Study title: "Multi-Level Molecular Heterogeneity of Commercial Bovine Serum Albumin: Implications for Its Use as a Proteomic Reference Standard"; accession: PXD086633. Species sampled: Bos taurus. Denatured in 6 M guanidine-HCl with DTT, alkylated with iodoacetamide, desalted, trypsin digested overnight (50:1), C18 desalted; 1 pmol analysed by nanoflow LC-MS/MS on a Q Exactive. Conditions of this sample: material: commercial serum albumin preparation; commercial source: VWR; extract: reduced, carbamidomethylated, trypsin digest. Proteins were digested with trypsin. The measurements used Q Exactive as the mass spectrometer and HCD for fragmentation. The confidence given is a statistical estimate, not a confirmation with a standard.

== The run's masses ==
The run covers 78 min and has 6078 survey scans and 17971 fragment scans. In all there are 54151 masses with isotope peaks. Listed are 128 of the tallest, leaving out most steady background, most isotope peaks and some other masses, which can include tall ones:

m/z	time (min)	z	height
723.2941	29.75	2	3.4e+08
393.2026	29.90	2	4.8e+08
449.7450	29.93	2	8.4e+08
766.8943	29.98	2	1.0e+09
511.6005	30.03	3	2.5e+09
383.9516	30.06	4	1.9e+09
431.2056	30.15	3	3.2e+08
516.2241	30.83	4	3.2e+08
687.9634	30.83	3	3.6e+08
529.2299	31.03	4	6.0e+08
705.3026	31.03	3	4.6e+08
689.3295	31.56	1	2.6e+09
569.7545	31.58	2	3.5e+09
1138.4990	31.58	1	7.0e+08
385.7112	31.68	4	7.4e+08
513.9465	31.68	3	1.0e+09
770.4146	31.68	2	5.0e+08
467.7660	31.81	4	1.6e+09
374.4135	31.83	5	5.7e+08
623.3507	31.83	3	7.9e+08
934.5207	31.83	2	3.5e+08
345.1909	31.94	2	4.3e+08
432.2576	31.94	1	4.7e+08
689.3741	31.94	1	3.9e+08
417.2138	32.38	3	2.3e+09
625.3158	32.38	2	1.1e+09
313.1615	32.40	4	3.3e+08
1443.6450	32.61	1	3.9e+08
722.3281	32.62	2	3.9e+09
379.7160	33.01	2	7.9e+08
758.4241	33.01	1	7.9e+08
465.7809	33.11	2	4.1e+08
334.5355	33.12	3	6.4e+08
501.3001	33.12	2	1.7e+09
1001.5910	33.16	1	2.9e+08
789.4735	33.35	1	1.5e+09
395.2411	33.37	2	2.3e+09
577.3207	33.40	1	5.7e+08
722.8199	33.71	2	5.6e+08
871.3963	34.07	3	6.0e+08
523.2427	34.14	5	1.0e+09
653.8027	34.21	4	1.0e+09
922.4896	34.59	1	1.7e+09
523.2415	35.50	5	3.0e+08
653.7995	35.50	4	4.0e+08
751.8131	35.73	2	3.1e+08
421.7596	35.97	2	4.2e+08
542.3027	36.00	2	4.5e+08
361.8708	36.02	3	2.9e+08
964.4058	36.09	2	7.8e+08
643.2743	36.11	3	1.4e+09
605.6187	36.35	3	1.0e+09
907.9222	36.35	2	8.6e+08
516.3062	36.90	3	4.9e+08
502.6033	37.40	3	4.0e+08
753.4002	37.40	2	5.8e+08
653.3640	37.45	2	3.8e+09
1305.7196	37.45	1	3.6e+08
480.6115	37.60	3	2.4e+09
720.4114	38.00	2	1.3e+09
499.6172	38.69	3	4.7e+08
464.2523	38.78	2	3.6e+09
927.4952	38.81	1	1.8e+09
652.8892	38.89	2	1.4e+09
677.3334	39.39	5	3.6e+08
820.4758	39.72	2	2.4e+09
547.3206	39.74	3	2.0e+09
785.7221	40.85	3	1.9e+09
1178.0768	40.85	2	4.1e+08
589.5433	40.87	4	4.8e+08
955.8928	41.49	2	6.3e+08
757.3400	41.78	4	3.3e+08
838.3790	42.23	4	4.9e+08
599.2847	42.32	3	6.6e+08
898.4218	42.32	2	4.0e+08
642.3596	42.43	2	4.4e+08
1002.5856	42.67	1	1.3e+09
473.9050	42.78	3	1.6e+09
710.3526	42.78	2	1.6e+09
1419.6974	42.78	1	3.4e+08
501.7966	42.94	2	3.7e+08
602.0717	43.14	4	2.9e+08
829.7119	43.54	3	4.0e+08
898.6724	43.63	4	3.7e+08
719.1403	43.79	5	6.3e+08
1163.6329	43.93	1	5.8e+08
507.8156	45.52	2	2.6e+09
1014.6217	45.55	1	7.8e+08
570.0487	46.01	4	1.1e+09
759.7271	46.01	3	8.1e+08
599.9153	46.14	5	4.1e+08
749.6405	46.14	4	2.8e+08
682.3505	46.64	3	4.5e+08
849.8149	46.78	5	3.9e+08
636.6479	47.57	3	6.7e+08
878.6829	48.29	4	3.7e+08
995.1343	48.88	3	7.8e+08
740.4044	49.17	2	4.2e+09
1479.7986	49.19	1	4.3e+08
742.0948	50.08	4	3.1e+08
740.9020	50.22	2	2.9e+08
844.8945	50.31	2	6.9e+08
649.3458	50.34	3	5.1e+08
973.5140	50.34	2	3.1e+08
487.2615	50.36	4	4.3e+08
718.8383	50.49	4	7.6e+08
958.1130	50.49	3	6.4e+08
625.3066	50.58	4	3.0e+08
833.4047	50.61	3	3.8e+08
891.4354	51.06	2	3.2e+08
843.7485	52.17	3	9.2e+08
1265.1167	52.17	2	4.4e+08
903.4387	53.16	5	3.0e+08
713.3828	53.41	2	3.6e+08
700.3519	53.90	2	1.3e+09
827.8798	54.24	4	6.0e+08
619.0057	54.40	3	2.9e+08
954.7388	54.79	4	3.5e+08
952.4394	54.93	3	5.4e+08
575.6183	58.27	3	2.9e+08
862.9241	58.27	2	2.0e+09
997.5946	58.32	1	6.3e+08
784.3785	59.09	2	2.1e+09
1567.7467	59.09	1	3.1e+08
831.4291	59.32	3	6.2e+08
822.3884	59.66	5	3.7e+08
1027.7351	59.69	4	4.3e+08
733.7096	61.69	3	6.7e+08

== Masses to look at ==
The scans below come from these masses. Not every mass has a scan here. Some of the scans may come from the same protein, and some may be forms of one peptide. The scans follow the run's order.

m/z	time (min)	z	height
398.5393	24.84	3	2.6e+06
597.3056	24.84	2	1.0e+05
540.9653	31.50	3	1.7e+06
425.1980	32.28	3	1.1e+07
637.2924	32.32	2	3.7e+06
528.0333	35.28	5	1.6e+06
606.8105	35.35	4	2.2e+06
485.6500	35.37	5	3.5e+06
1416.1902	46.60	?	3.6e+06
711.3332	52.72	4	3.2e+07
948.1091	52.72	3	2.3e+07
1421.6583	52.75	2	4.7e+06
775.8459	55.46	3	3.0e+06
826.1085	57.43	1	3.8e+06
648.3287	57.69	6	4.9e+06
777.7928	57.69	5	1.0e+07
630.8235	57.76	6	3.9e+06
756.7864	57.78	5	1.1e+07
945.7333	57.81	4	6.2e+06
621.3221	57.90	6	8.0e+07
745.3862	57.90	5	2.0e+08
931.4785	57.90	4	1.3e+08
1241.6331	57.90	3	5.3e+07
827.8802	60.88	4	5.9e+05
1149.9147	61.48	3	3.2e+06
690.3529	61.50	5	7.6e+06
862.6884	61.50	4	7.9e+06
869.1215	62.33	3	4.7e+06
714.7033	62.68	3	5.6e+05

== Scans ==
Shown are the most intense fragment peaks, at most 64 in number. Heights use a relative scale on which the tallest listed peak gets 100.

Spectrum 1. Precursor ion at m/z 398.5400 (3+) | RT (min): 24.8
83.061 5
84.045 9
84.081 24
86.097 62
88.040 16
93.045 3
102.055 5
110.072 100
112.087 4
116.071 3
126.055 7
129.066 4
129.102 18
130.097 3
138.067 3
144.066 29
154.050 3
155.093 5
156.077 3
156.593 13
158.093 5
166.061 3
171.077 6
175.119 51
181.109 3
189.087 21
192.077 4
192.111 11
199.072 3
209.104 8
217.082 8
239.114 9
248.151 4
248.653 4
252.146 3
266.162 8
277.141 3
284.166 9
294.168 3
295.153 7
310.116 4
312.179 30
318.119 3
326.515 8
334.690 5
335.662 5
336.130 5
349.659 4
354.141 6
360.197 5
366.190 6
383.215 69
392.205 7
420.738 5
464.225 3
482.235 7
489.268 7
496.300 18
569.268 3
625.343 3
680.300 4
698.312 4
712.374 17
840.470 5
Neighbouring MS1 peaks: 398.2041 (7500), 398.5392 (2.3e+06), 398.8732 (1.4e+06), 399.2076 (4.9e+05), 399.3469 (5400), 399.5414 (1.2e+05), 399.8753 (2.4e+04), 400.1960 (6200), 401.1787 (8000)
Fragment matches:
84.045	E-H2O immonium
84.081	K-NH3 immonium
86.097	L/I immonium
88.040	a1
102.055	E immonium
110.072	H immonium
112.087	R-NH3 immonium
156.593	y2 2+
158.093	y1-NH3
175.119	y1
181.109	internal AH-CO
189.087	a2
192.111	y3 2+
199.072	b2-H2O
209.104	internal AH
217.082	b2
239.114	internal TH
248.653	y4 2+
266.162	internal HK
294.168	y2-H2O
295.153	y2-NH3
312.179	y2
326.515	y8 3+
336.130	b3-H2O
349.659	b6 2+
354.141	b3
360.197	y9 3+
366.190	y3-NH3
383.215	y3
420.738	y7 2+
464.225	b4-H2O
482.235	b4
489.268	y8 2+
496.300	y4
569.268	b5
625.343	y5
680.300	b6-H2O
698.312	b6
712.374	y6
840.470	y7
Likeliest peptide: DTHKSEIAHR (firm, 99%)
Protein: Albumin (ALB, P02769)

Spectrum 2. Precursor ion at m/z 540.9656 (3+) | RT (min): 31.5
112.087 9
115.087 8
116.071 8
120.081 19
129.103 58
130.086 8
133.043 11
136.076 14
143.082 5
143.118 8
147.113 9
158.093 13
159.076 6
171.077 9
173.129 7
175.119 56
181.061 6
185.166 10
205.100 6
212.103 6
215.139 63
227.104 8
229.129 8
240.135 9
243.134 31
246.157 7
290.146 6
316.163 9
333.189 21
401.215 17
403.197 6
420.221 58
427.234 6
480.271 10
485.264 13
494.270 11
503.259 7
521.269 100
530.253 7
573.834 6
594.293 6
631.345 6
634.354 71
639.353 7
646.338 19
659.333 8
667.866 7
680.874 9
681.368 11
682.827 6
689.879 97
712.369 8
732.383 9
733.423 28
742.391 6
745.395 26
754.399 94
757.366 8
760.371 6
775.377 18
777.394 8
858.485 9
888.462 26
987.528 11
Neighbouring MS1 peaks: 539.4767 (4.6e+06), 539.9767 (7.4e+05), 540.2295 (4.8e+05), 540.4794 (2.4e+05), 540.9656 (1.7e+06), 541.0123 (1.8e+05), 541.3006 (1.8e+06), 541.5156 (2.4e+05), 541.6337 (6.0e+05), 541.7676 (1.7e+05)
Fragment matches:
112.087	R-NH3 immonium
158.093	y1-NH3
159.076	internal SA
175.119	y1
215.139	a2
229.129	y2-NH3
243.134	b2
246.157	y2
316.163	b5 2+
333.189	y3
403.197	y4-NH3
420.221	y4
485.264	b8-H2O 2+
494.270	b8 2+
503.259	y5-H2O
521.269	y5
573.834	y10 2+
634.354	y6
639.353	y11 2+
680.874	y12-H2O 2+
681.368	y12-NH3 2+
689.879	y12 2+
733.423	y7
745.395	y13-H2O 2+
754.399	y13 2+
760.371	b6
888.462	b7
987.528	b8
Likeliest peptide: IETMREKVLTSSAR (firm, 99%)
Protein: a variant or close relative of Albumin (ALB, P02769)

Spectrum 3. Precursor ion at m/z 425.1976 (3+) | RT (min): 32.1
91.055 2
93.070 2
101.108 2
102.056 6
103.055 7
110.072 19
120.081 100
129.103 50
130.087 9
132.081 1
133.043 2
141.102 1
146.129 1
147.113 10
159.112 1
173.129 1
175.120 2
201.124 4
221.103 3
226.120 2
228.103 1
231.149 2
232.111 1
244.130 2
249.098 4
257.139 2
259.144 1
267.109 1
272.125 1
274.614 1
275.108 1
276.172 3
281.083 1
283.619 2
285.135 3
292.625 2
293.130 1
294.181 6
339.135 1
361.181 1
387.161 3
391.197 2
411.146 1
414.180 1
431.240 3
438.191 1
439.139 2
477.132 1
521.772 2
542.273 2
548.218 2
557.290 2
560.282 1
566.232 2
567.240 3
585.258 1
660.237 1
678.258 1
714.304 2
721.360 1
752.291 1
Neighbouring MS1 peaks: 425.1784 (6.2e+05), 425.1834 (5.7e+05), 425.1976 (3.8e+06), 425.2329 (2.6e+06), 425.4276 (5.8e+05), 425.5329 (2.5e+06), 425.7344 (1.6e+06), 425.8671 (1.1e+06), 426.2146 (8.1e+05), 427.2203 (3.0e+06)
Fragment matches:
101.108	K immonium
102.056	E immonium
110.072	H immonium
120.081	F immonium
129.103	y1-H2O
130.087	y1-NH3
147.113	y1
249.098	internal EH-H2O
257.139	internal HF-CO
259.144	b2-NH3
267.109	internal EH
276.172	b2
285.135	internal HF
293.130	b5 2+
294.181	y2
387.161	a3
414.180	internal EHF
431.240	y3
438.191	internal KD[+23.9581]LG
439.139	internal D[+23.9581]LGE
542.273	y4-H2O
560.282	y4
585.258	b5
714.304	b6
Likeliest peptide: FKDLGEEHFK, carrying an aluminium ion in place of three protons (+23.958 Da) at an undetermined site (good, 90%)
Protein: Albumin (ALB, P02769)

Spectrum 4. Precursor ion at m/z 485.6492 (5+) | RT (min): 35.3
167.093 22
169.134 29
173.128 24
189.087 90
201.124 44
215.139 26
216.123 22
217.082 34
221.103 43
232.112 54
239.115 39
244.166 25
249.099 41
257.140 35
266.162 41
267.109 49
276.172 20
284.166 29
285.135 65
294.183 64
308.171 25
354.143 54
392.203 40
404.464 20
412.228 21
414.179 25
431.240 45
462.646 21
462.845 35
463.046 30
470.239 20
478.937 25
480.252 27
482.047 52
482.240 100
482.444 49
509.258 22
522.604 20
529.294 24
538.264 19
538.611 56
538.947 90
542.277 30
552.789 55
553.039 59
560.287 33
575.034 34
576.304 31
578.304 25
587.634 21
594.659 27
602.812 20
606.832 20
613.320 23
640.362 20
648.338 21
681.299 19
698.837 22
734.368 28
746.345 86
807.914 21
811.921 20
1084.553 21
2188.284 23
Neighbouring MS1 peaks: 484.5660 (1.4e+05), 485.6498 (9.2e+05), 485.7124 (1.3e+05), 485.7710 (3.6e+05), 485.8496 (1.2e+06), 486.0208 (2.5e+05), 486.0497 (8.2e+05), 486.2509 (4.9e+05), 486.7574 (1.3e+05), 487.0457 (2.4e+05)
Compared with scan 1, the neutral mass is about 1230.61 Da heavier. The peaks in common include that scan's b2, b3 and b4.
Fragment matches:
189.087	a2
216.123	y3 2+
217.082	b2
276.172	y2-H2O
285.135	b5 2+
294.183	y2
354.143	b3
414.179	internal EHF
431.240	y3
482.047	prec-H2O 5+
482.240	b4
522.604	b13 3+
538.611	y13 3+
538.947	y13 3+ isotope
542.277	y4-H2O
560.287	y4
576.304	y14 3+
648.338	y16 3+
746.345	y6
1084.553	y9-H2O
Likeliest peptide: DTHKSEIAHRFKDLGEEHFK (firm, 99%)
Protein: Albumin (ALB, P02769)

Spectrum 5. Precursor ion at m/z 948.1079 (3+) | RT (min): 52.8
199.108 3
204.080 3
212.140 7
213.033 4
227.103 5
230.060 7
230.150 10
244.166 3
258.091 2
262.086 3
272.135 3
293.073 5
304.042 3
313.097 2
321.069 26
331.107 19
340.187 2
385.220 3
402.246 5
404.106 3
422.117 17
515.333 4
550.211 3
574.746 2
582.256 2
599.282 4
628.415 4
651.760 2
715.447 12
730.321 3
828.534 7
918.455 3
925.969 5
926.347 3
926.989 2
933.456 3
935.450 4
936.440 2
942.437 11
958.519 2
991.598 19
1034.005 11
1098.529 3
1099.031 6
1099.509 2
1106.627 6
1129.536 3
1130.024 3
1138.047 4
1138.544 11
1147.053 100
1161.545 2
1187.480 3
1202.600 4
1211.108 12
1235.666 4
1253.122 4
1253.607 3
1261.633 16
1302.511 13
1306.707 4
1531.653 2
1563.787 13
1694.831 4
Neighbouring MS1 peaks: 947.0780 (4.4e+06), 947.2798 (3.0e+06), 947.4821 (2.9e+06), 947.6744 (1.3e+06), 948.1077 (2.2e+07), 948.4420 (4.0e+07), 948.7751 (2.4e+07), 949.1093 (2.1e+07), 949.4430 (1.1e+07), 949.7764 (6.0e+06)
Fragment matches:
199.108	internal PE-CO
212.140	internal TK-H2O
227.103	internal PE
230.150	internal TK
258.091	internal PC[+57.0215]
262.086	internal C[+57.0215]T
272.135	y2-NH3
293.073	a2
321.069	b2
385.220	y3-NH3
402.246	y3
404.106	b3-H2O
422.117	b3
515.333	y4
550.211	b4
574.746	b9 2+
599.282	internal PESER
628.415	y5
715.447	y6
730.321	internal PESERM
828.534	y7
925.969	y15 2+
942.437	prec-NH3 3+
991.598	y8
1034.005	y17 2+
1098.529	y18 2+
1099.031	y18 2+ isotope
1106.627	y9
1138.047	y19-H2O 2+
1138.544	y19-NH3 2+
1147.053	y19 2+
1202.600	y20-NH3 2+
1211.108	y20 2+
1235.666	y10
1253.122	y21-NH3 2+
1261.633	y21 2+
1306.707	y11
1563.787	y13
1694.831	y14
Likeliest peptide: C[+57.0215]C[+57.0215]TKPESERMPC[+57.0215]AEDYLSLILNR (firm, 99%)
Protein: a variant or close relative of Albumin (ALB, P02769)

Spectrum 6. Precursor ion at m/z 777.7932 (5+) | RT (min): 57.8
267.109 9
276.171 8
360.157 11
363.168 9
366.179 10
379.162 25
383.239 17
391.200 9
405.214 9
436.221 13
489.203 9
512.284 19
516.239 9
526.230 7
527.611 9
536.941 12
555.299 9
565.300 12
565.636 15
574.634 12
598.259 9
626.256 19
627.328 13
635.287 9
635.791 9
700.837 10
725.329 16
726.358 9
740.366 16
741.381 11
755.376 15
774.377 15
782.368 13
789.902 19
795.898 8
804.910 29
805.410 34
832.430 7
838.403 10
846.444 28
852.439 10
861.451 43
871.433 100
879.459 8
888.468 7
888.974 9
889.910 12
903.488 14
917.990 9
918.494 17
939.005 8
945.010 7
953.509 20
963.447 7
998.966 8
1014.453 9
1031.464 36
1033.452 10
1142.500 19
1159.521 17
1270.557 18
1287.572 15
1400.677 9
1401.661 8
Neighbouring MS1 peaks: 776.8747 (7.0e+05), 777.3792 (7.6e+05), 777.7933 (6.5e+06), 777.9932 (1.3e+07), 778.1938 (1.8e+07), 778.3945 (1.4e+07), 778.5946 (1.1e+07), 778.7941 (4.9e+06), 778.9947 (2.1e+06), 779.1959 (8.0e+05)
Fragment matches:
267.109	internal EH
276.171	b2
360.157	internal PFD
363.168	internal FSQ
366.179	internal EHV
379.162	internal SQY
383.239	y3
391.200	b3
405.214	internal QYL
436.221	y7 2+
489.203	internal PFDE
512.284	y4
516.239	y8 2+
526.230	internal FSQY
626.256	internal PFDEH
635.287	y10-H2O 2+
635.791	y10-H2O 2+ isotope
700.837	y11 2+
725.329	internal PFDEHV
774.377	y6
782.368	y12 2+
871.433	y7
879.459	b14-H2O 2+
888.468	b14 2+
888.974	b14 2+ isotope
889.910	y14 2+
945.010	b15 2+
963.447	y15 2+
998.966	y16 2+
1031.464	y8
1142.500	y9-NH3
1159.521	y9
1270.557	y10-NH3
1287.572	y10
1400.677	y11
Likeliest peptide: FKDLGEEHFK[+162.0528]GLVLIAFSQYLQQC[+57.0215]PFDEHVK (fair, 65%)
Protein: Albumin (ALB, P02769), if the peptide is right

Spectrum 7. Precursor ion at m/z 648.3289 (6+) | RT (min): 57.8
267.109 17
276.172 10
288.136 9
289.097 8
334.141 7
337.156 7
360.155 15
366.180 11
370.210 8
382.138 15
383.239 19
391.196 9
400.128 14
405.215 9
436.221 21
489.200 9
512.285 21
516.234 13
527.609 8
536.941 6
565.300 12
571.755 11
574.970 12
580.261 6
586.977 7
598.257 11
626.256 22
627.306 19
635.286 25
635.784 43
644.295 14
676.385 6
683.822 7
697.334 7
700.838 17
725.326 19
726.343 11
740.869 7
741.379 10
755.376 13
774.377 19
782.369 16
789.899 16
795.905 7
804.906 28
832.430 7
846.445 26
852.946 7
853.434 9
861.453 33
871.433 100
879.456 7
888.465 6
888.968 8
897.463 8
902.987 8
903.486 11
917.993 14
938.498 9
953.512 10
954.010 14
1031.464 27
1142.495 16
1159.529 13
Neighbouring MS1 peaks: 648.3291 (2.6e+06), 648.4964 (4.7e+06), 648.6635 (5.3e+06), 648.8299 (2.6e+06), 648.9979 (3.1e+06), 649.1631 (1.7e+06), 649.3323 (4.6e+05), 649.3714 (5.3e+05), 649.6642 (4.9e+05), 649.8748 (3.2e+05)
Fragment matches:
267.109	internal EH
276.172	b2
289.097	internal QC[+57.0215]
360.155	internal PFD
366.180	internal EHV
370.210	internal LQQ
382.138	internal DEH
383.239	y3
391.196	b3
405.215	internal QYL
436.221	y7 2+
489.200	internal PFDE
512.285	y4
516.234	y8 2+
571.755	y9-NH3 2+
580.261	y9 2+
626.256	internal PFDEH
627.306	y5
635.286	y10-H2O 2+
635.784	y10-NH3 2+
644.295	y10 2+
697.334	b10 2+
700.838	y11 2+
725.326	internal PFDEHV
774.377	y6
782.369	y12 2+
853.434	y7-H2O
871.433	y7
879.456	b14-H2O 2+
888.465	b14 2+
888.968	b14 2+ isotope
1031.464	y8
1142.495	y9-NH3
1159.529	y9
Likeliest peptide: FKDLGEEHFK[+162.0528]GLVLIAFSQYLQQC[+57.0215]PFDEHVK (speculative, 35%)
Protein: Albumin (ALB, P02769), if the peptide is right

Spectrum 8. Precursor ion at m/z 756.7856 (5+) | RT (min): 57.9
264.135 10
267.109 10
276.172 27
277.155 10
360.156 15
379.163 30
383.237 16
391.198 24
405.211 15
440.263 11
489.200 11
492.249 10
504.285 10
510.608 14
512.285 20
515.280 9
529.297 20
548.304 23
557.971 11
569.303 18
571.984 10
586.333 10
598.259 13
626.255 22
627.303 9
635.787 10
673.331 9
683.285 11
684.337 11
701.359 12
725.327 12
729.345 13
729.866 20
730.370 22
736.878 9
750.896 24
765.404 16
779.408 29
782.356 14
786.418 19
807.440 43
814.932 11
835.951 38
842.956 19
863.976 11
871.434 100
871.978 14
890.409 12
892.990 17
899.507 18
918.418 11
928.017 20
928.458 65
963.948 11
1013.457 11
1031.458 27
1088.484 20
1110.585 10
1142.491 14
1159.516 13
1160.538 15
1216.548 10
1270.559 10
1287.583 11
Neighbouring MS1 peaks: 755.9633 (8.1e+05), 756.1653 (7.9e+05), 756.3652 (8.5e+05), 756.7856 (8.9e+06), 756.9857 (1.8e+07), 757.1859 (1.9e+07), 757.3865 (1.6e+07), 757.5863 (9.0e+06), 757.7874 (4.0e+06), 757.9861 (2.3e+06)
Fragment matches:
276.172	b2
360.156	internal PFD
379.163	internal SQY
383.237	y3
391.198	b3
405.211	internal QYL
489.200	internal PFDE
492.249	internal SQYL
504.285	b4
512.285	y4
626.255	internal PFDEH
627.303	y5
635.787	y10-NH3 2+
673.331	b11 2+
725.327	internal PFDEHV
729.866	b12 2+
730.370	b12 2+ isotope
779.408	b13 2+
782.356	y12 2+
835.951	b14 2+
871.434	y7
928.017	b16 2+
1013.457	b8
1031.458	y8
1142.491	y9-NH3
1159.516	y9
1160.538	b9
1270.559	y10-NH3
1287.583	y10
Likeliest peptide: FKDLGEEH[+57.0215]FKGLVLIAFSQYLQQC[+57.0215]PFDEHVK (tentative, 45%) / FKDLGE[+57.0215]EHFKGLVLIAFSQYLQQC[+57.0215]PFDEHVK (speculative, 10%) / FKDLGEE[+57.0215]HFKGLVLIAFSQYLQQC[+57.0215]PFDEHVK (speculative, 10%)
Protein: Albumin (ALB, P02769), if the peptide is right

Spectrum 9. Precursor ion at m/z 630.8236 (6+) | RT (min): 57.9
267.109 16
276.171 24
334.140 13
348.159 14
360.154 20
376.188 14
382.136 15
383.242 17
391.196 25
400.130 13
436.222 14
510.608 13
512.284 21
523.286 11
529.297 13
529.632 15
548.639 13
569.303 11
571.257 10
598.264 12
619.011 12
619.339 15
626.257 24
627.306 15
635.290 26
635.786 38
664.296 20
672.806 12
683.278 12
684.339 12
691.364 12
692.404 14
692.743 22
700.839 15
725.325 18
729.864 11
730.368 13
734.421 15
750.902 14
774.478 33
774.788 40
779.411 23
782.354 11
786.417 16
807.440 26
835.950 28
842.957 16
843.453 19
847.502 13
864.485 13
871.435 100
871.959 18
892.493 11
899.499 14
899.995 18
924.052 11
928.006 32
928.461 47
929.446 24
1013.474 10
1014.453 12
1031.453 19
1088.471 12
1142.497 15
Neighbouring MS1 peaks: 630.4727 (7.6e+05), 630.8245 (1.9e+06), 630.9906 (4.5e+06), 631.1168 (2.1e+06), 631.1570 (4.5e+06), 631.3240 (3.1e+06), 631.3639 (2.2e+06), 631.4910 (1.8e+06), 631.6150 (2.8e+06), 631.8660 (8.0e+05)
Fragment matches:
267.109	internal EH
276.171	b2
360.154	internal PFD
382.136	internal DEH
383.242	y3
391.196	b3
436.222	y7 2+
512.284	y4
571.257	y9-H2O 2+
619.011	b16 3+
626.257	internal PFDEH
627.306	y5
635.290	y10-H2O 2+
635.786	y10-NH3 2+
700.839	y11 2+
725.325	internal PFDEHV
729.864	b12 2+
730.368	b12 2+ isotope
779.411	b13 2+
782.354	y12 2+
835.950	b14 2+
871.435	y7
892.493	b15 2+
928.006	b16 2+
1013.474	b8
1014.453	y8-NH3
1031.453	y8
1142.497	y9-NH3
Likeliest peptide: FKDLGEEH[+57.0215]FKGLVLIAFSQYLQQC[+57.0215]PFDEHVK (tentative, 45%) / FKDLGEE[+57.0215]HFKGLVLIAFSQYLQQC[+57.0215]PFDEHVK (speculative, 10%) / FKDLGE[+57.0215]EHFKGLVLIAFSQYLQQC[+57.0215]PFDEHVK (speculative, 10%)
Protein: Albumin (ALB, P02769), if the peptide is right

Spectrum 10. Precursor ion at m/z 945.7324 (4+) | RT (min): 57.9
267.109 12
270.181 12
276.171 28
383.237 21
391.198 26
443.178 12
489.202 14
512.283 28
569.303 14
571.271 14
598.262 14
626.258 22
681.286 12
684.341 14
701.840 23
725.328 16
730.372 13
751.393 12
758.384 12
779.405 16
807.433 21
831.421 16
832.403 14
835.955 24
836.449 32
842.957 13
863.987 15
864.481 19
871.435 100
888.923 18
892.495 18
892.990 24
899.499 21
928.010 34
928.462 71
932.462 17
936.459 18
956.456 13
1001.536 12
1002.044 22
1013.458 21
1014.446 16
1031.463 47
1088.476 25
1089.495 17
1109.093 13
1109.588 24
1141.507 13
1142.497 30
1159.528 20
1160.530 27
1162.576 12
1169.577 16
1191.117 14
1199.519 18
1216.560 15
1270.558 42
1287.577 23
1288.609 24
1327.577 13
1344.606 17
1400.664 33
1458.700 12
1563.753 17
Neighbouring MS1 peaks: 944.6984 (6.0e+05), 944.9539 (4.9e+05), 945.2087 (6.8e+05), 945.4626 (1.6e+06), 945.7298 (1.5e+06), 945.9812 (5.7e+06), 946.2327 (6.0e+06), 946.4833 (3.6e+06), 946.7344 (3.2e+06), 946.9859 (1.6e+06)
Fragment matches:
267.109	internal EH
270.181	internal GLV
276.171	b2
383.237	y3
391.198	b3
489.202	internal PFDE
512.283	y4
626.258	internal PFDEH
725.328	internal PFDEHV
779.405	b13 2+
831.421	y21 3+
835.955	b14 2+
836.449	b14 2+ isotope
871.435	y7
892.495	b15 2+
892.990	b15 2+ isotope
928.010	b16 2+
1001.536	b17 2+
1002.044	b17 2+ isotope
1013.458	b8
1014.446	y8-NH3
1031.463	y8
1109.093	b19 2+
1109.588	b19 2+ isotope
1141.507	y9-H2O
1142.497	y9-NH3
1159.528	y9
1160.530	b9
1270.558	y10-NH3
1287.577	y10
1288.609	b10
1400.664	y11
1563.753	y12
Likeliest peptide: FKDLGEEH[+57.0215]FKGLVLIAFSQYLQQC[+57.0215]PFDEHVK (tentative, 40%) / FKDLGE[+57.0215]EHFKGLVLIAFSQYLQQC[+57.0215]PFDEHVK (speculative, 10%) / FKDLGEE[+57.0215]HFKGLVLIAFSQYLQQC[+57.0215]PFDEHVK (speculative, 10%) / FKDLGEEHFK[+57.0215]GLVLIAFSQYLQQC[+57.0215]PFDEHVK (speculative, 10%)
Protein: Albumin (ALB, P02769), if the peptide is right

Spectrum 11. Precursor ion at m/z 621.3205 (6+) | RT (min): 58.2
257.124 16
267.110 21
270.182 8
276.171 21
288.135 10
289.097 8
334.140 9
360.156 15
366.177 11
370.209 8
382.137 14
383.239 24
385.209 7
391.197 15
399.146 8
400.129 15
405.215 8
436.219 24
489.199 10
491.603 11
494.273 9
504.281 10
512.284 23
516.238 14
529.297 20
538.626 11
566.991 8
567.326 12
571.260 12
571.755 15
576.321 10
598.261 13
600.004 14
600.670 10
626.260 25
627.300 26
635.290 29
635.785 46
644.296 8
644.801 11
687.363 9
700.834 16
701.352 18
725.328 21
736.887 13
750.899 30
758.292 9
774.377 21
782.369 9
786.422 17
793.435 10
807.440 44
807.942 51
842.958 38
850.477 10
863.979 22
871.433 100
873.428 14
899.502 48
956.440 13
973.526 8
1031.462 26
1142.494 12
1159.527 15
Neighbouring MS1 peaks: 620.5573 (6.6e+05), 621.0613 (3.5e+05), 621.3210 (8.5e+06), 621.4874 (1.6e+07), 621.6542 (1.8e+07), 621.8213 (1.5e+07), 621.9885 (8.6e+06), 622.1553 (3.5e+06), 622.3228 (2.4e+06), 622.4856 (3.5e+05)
Fragment matches:
257.124	internal QQ
267.110	internal EH
270.182	internal GLV
276.171	b2
289.097	internal QC[+57.0215]
360.156	internal PFD
366.177	internal EHV
370.209	internal LQQ
382.137	internal DEH
383.239	y3
391.197	b3
405.215	internal QYL
436.219	y7 2+
489.199	internal PFDE
494.273	y4-H2O
504.281	b4
512.284	y4
516.238	y8 2+
538.626	b14 3+
571.260	y9-H2O 2+
571.755	y9-NH3 2+
576.321	b15 3+
600.004	b16 3+
626.260	internal PFDEH
627.300	y5
635.290	y10-H2O 2+
635.785	y10-NH3 2+
644.296	y10 2+
644.801	y10 2+ isotope
700.834	y11 2+
701.352	b12 2+
725.328	internal PFDEHV
750.899	b13 2+
774.377	y6
782.369	y12 2+
807.440	b14 2+
807.942	b14 2+ isotope
863.979	b15 2+
871.433	y7
899.502	b16 2+
956.440	b8
1031.462	y8
1142.494	y9-NH3
1159.527	y9
Likeliest peptide: FKDLGEEHFKGLVLIAFSQYLQQC[+57.0215]PFDEHVK (firm, 99%)
Protein: Albumin (ALB, P02769)

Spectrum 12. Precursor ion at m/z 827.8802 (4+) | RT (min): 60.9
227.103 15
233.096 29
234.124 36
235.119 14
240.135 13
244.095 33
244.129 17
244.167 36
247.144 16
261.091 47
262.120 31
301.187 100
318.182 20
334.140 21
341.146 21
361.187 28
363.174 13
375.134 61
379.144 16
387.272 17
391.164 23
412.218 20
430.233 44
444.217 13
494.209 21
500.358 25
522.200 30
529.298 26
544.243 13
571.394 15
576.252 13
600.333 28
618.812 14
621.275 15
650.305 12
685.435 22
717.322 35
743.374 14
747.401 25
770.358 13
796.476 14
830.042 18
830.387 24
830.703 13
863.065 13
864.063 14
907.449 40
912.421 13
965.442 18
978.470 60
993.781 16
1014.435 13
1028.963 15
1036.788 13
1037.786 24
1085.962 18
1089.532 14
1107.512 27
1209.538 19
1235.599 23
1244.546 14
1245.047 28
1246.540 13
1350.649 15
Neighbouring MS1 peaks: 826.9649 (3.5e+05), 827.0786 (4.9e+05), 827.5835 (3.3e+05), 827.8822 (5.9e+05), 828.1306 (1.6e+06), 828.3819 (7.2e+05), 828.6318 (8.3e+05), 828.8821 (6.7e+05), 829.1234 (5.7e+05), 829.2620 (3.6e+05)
Fragment matches:
244.167	y2
301.187	y3
318.182	internal FVA
361.187	internal NFV
375.134	internal MEN
379.144	internal AC[+57.0215]F
391.164	internal ENF
412.218	y4-H2O
430.233	y4
522.200	internal MENF
529.298	y5
600.333	y6
747.401	y7
830.042	y22 3+
863.065	y23 3+
907.449	y8
978.470	y9
1036.788	y27 3+
1085.962	y19 2+
1107.512	y10
1235.599	y11
1244.546	y22 2+
1245.047	y22 2+ isotope
1350.649	y12
Likeliest peptide: TVMENFVAFVDKC[+57.0215]C[+57.0215]AADDKEAC[+57.0215]FAVEGPK (good, 85%)
Protein: Albumin (ALB, P02769)

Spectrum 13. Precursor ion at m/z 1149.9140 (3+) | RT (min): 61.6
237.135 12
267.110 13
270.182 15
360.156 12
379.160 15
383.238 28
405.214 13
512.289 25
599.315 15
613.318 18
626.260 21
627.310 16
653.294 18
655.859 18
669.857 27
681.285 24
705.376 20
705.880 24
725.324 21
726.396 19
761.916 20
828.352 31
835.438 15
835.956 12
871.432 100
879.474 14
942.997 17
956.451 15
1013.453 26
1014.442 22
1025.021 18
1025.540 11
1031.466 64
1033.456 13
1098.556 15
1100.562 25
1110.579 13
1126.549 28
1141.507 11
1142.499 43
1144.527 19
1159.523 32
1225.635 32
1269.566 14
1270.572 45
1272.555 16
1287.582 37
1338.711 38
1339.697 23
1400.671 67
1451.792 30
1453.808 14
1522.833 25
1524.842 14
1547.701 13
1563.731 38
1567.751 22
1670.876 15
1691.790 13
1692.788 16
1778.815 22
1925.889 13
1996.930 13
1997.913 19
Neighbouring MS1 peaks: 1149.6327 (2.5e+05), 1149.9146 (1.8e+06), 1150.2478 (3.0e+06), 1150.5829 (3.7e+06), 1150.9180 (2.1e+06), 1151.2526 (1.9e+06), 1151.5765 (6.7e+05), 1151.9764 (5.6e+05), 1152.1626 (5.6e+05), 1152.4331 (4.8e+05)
Relative to scan 11, the neutral mass is about 275.16 Da lighter. Shared peaks include that scan's y3, y4, y5, y7, y8 and y9. Shifted by that mass, divided by the ion's charge: that scan's b8 to 681.285 (b6 here), b13 2+ to 613.318 (b11 2+ here), b14 2+ to 669.857 (b12 2+ here), b15 2+ to 726.396 (b13 2+ here), b16 2+ to 761.916 (b14 2+ here).
Fragment matches:
237.135	internal HV
267.110	internal EH
270.182	internal GLV
360.156	internal PFD
379.160	internal SQY
383.238	y3
405.214	internal QYL
512.289	y4
613.318	b11 2+
626.260	internal PFDEH
627.310	y5
653.294	a6
669.857	b12 2+
681.285	b6
725.324	internal PFDEHV
726.396	b13 2+
761.916	b14 2+
828.352	b7
871.432	y7
942.997	b17 2+
956.451	b8
1014.442	y8-NH3
1031.466	y8
1098.556	a10
1126.549	b10
1141.507	y9-H2O
1142.499	y9-NH3
1159.523	y9
1225.635	b11
1269.566	y10-H2O
1270.572	y10-NH3
1287.582	y10
1338.711	b12
1400.671	y11
1451.792	b13
1522.833	b14
1563.731	y12
1691.790	y13
1692.788	y13 isotope
1778.815	y14
1925.889	y15
1996.930	y16
Likeliest peptide: DLGEEHFKGLVLIAFSQYLQQC[+57.0215]PFDEHVK (firm, 99%)
Protein: Albumin (ALB, P02769)

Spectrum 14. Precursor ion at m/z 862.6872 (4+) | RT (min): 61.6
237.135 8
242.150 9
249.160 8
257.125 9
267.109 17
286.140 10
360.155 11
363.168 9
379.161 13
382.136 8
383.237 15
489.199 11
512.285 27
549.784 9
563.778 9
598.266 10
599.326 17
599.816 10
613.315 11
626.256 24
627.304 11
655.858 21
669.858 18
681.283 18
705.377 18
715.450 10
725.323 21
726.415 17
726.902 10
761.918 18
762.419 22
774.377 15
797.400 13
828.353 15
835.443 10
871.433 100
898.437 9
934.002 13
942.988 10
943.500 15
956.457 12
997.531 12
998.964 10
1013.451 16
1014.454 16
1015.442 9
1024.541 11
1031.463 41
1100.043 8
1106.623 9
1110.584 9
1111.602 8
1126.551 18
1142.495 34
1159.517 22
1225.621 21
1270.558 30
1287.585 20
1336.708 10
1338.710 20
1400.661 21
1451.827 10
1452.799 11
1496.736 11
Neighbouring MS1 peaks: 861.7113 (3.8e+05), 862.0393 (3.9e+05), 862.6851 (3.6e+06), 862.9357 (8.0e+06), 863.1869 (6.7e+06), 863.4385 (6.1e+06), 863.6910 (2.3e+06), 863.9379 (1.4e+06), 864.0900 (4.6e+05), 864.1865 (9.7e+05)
Same neutral mass as scan 13, at another charge and at about the same time. Shared peaks include scan 13's y3, y4, y5, y7, y8, y9, y10 and y11.
Fragment matches:
237.135	internal HV
242.150	internal LQ
257.125	internal QQ
267.109	internal EH
286.140	b3
360.155	internal PFD
363.168	internal FSQ
379.161	internal SQY
382.136	internal DEH
383.237	y3
489.199	internal PFDE
512.285	y4
563.778	b10 2+
613.315	b11 2+
626.256	internal PFDEH
627.304	y5
669.858	b12 2+
681.283	b6
725.323	internal PFDEHV
761.918	b14 2+
762.419	b14 2+ isotope
774.377	y6
828.353	b7
835.443	b15 2+
871.433	y7
934.002	b17-H2O 2+
942.988	b17 2+
956.457	b8
998.964	y16 2+
1024.541	b18 2+
1031.463	y8
1126.551	b10
1142.495	y9-NH3
1159.517	y9
1225.621	b11
1270.558	y10-NH3
1287.585	y10
1338.710	b12
1400.661	y11
Likeliest peptide: DLGEEHFKGLVLIAFSQYLQQC[+57.0215]PFDEHVK (firm, 99%)
Protein: Albumin (ALB, P02769)
Further peaks fit a co-eluting peptide: MPC[+57.0215]TEDYLSLILNR, 2+, precursor 862.93. Ions: y6 715.450, y9 1106.623, y11 1336.708, y12 1496.736

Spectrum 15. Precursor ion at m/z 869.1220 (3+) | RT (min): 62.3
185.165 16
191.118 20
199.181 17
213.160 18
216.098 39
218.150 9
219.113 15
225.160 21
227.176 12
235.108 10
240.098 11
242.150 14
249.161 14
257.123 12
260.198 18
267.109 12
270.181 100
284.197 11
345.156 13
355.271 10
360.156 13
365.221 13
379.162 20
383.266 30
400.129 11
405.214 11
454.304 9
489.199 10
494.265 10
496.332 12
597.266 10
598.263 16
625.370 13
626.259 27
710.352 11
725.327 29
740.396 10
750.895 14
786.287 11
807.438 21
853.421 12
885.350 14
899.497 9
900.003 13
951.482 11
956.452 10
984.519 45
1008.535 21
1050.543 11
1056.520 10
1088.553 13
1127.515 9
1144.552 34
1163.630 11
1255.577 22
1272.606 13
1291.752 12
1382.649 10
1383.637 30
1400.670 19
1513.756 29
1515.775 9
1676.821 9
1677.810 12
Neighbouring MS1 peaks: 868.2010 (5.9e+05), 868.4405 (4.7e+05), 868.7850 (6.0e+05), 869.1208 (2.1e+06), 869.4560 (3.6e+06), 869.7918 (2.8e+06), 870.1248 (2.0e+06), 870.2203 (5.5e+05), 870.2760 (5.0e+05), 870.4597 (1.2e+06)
Fragment matches:
260.198	y2
270.181	b3
355.271	a4
360.156	internal PFD
379.162	internal SQY
383.266	b4
405.214	internal QYL
489.199	internal PFDE
625.370	y5
626.259	internal PFDEH
725.327	internal PFDEHV
740.396	y6
984.519	y8
1127.515	y9-NH3
1144.552	y9
1255.577	y10-NH3
1272.606	y10
1382.649	y11-H2O
1383.637	y11-NH3
1400.670	y11
1513.756	y12
1676.821	y13
1677.810	y13 isotope
Likeliest peptide: GLVLIAFSQYLQQC[+57.0215]PFDEHVKL (firm, 99%)
Protein: Albumin (ALB, P02769)

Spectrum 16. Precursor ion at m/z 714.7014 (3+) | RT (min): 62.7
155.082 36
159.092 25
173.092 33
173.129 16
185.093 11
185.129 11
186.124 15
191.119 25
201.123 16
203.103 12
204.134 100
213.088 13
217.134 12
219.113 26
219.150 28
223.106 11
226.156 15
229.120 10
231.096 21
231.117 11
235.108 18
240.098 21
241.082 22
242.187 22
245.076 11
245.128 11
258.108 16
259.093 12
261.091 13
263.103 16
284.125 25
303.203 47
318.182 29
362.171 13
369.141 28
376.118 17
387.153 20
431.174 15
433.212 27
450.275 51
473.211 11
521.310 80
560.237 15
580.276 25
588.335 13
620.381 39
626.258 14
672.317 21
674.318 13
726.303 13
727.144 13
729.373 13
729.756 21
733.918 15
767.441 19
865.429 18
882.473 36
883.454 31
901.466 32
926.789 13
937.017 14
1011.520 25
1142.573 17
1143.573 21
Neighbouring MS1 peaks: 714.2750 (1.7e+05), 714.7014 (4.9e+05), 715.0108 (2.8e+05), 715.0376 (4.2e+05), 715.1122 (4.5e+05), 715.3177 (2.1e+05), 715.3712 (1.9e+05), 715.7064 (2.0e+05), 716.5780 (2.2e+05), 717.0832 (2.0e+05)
Fragment matches:
155.082	b2-H2O
173.092	b2
173.129	internal TV-CO
186.124	y2-H2O
191.119	internal AF-CO
201.123	internal TV
203.103	internal TE-CO
204.134	y2
213.088	internal TE-H2O
219.113	internal AF
231.096	internal TE
231.117	internal VM
235.108	internal N[+0.9840]F-CO
240.098	internal EQ-H2O
241.082	internal EE-H2O
242.187	internal LK
245.076	internal EN[+0.9840]
258.108	internal EQ
259.093	internal EE
261.091	internal ME
263.103	internal N[+0.9840]F
284.125	b3-H2O
303.203	y3
318.182	internal FVA
362.171	internal N[+0.9840]FV
369.141	internal EEQ-H2O
376.118	internal MEN[+0.9840]
387.153	internal EEQ
431.174	b4
433.212	internal N[+0.9840]FVA
450.275	y4
521.310	y5
620.381	y6
672.317	b6
767.441	y7
865.429	y8-NH3
882.473	y8
883.454	b8-H2O
901.466	b8
1011.520	y9
1142.573	y10
1143.573	y10 isotope
Likeliest peptide: ATEEQLKTVMEN[+0.9840]FVAFVGK (firm, 99%)
Protein: a variant or close relative of Albumin (ALB, P02769)

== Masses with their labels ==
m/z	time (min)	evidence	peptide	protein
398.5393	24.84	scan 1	DTHKSEIAHR	ALB
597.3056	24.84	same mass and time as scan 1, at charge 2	DTHKSEIAHR	ALB
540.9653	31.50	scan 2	IETMREKVLTSSAR	a variant or close relative of ALB
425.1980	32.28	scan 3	FKDLGEEHFK with an aluminium ion in place of three protons (+23.958 Da) (unlocalised)	ALB
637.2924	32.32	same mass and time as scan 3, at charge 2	FKDLGEEHFK, carrying an aluminium ion in place of three protons (+23.958 Da) at an undetermined site	ALB
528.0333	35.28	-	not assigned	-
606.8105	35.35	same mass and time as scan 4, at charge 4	DTHKSEIAHRFKDLGEEHFK	ALB
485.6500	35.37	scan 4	DTHKSEIAHRFKDLGEEHFK	ALB
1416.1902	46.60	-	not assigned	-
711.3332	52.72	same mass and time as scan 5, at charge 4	C[+57.0215]C[+57.0215]TKPESERMPC[+57.0215]AEDYLSLILNR	a variant or close relative of ALB
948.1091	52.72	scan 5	C[+57.0215]C[+57.0215]TKPESERMPC[+57.0215]AEDYLSLILNR	a variant or close relative of ALB
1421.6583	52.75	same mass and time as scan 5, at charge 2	C[+57.0215]C[+57.0215]TKPESERMPC[+57.0215]AEDYLSLILNR	a variant or close relative of ALB
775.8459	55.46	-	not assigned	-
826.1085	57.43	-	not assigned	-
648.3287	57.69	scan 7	FKDLGEEHFK[+162.0528]GLVLIAFSQYLQQC[+57.0215]PFDEHVK (only a guess)	ALB, if the peptide is right
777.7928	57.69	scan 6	FKDLGEEHFK[+162.0528]GLVLIAFSQYLQQC[+57.0215]PFDEHVK (uncertain)	ALB, if the peptide is right
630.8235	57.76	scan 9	FKDLGEEH[+57.0215]FKGLVLIAFSQYLQQC[+57.0215]PFDEHVK (only a guess)	ALB, if the peptide is right
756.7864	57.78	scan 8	FKDLGEEH[+57.0215]FKGLVLIAFSQYLQQC[+57.0215]PFDEHVK (only a guess)	ALB, if the peptide is right
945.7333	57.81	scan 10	FKDLGEEH[+57.0215]FKGLVLIAFSQYLQQC[+57.0215]PFDEHVK (only a guess)	ALB, if the peptide is right
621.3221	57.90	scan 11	FKDLGEEHFKGLVLIAFSQYLQQC[+57.0215]PFDEHVK	ALB
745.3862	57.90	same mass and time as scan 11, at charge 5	FKDLGEEHFKGLVLIAFSQYLQQC[+57.0215]PFDEHVK	ALB
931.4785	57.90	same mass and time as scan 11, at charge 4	FKDLGEEHFKGLVLIAFSQYLQQC[+57.0215]PFDEHVK	ALB
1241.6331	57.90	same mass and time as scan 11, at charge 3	FKDLGEEHFKGLVLIAFSQYLQQC[+57.0215]PFDEHVK	ALB
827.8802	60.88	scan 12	TVMENFVAFVDKC[+57.0215]C[+57.0215]AADDKEAC[+57.0215]FAVEGPK	ALB
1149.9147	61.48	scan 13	DLGEEHFKGLVLIAFSQYLQQC[+57.0215]PFDEHVK	ALB
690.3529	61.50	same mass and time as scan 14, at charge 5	DLGEEHFKGLVLIAFSQYLQQC[+57.0215]PFDEHVK	ALB
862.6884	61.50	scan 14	DLGEEHFKGLVLIAFSQYLQQC[+57.0215]PFDEHVK	ALB
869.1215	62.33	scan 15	GLVLIAFSQYLQQC[+57.0215]PFDEHVKL	ALB
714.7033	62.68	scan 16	ATEEQLKTVMEN[+0.9840]FVAFVGK	a variant or close relative of ALB

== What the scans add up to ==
- Scans 1, 2, 3, 4, 5, 11, 12, 13, 14, 15 and 16: 10 peptides of Albumin (ALB, P02769) or of its close relatives. Scans 6, 7, 8, 9 and 10 may belong here too.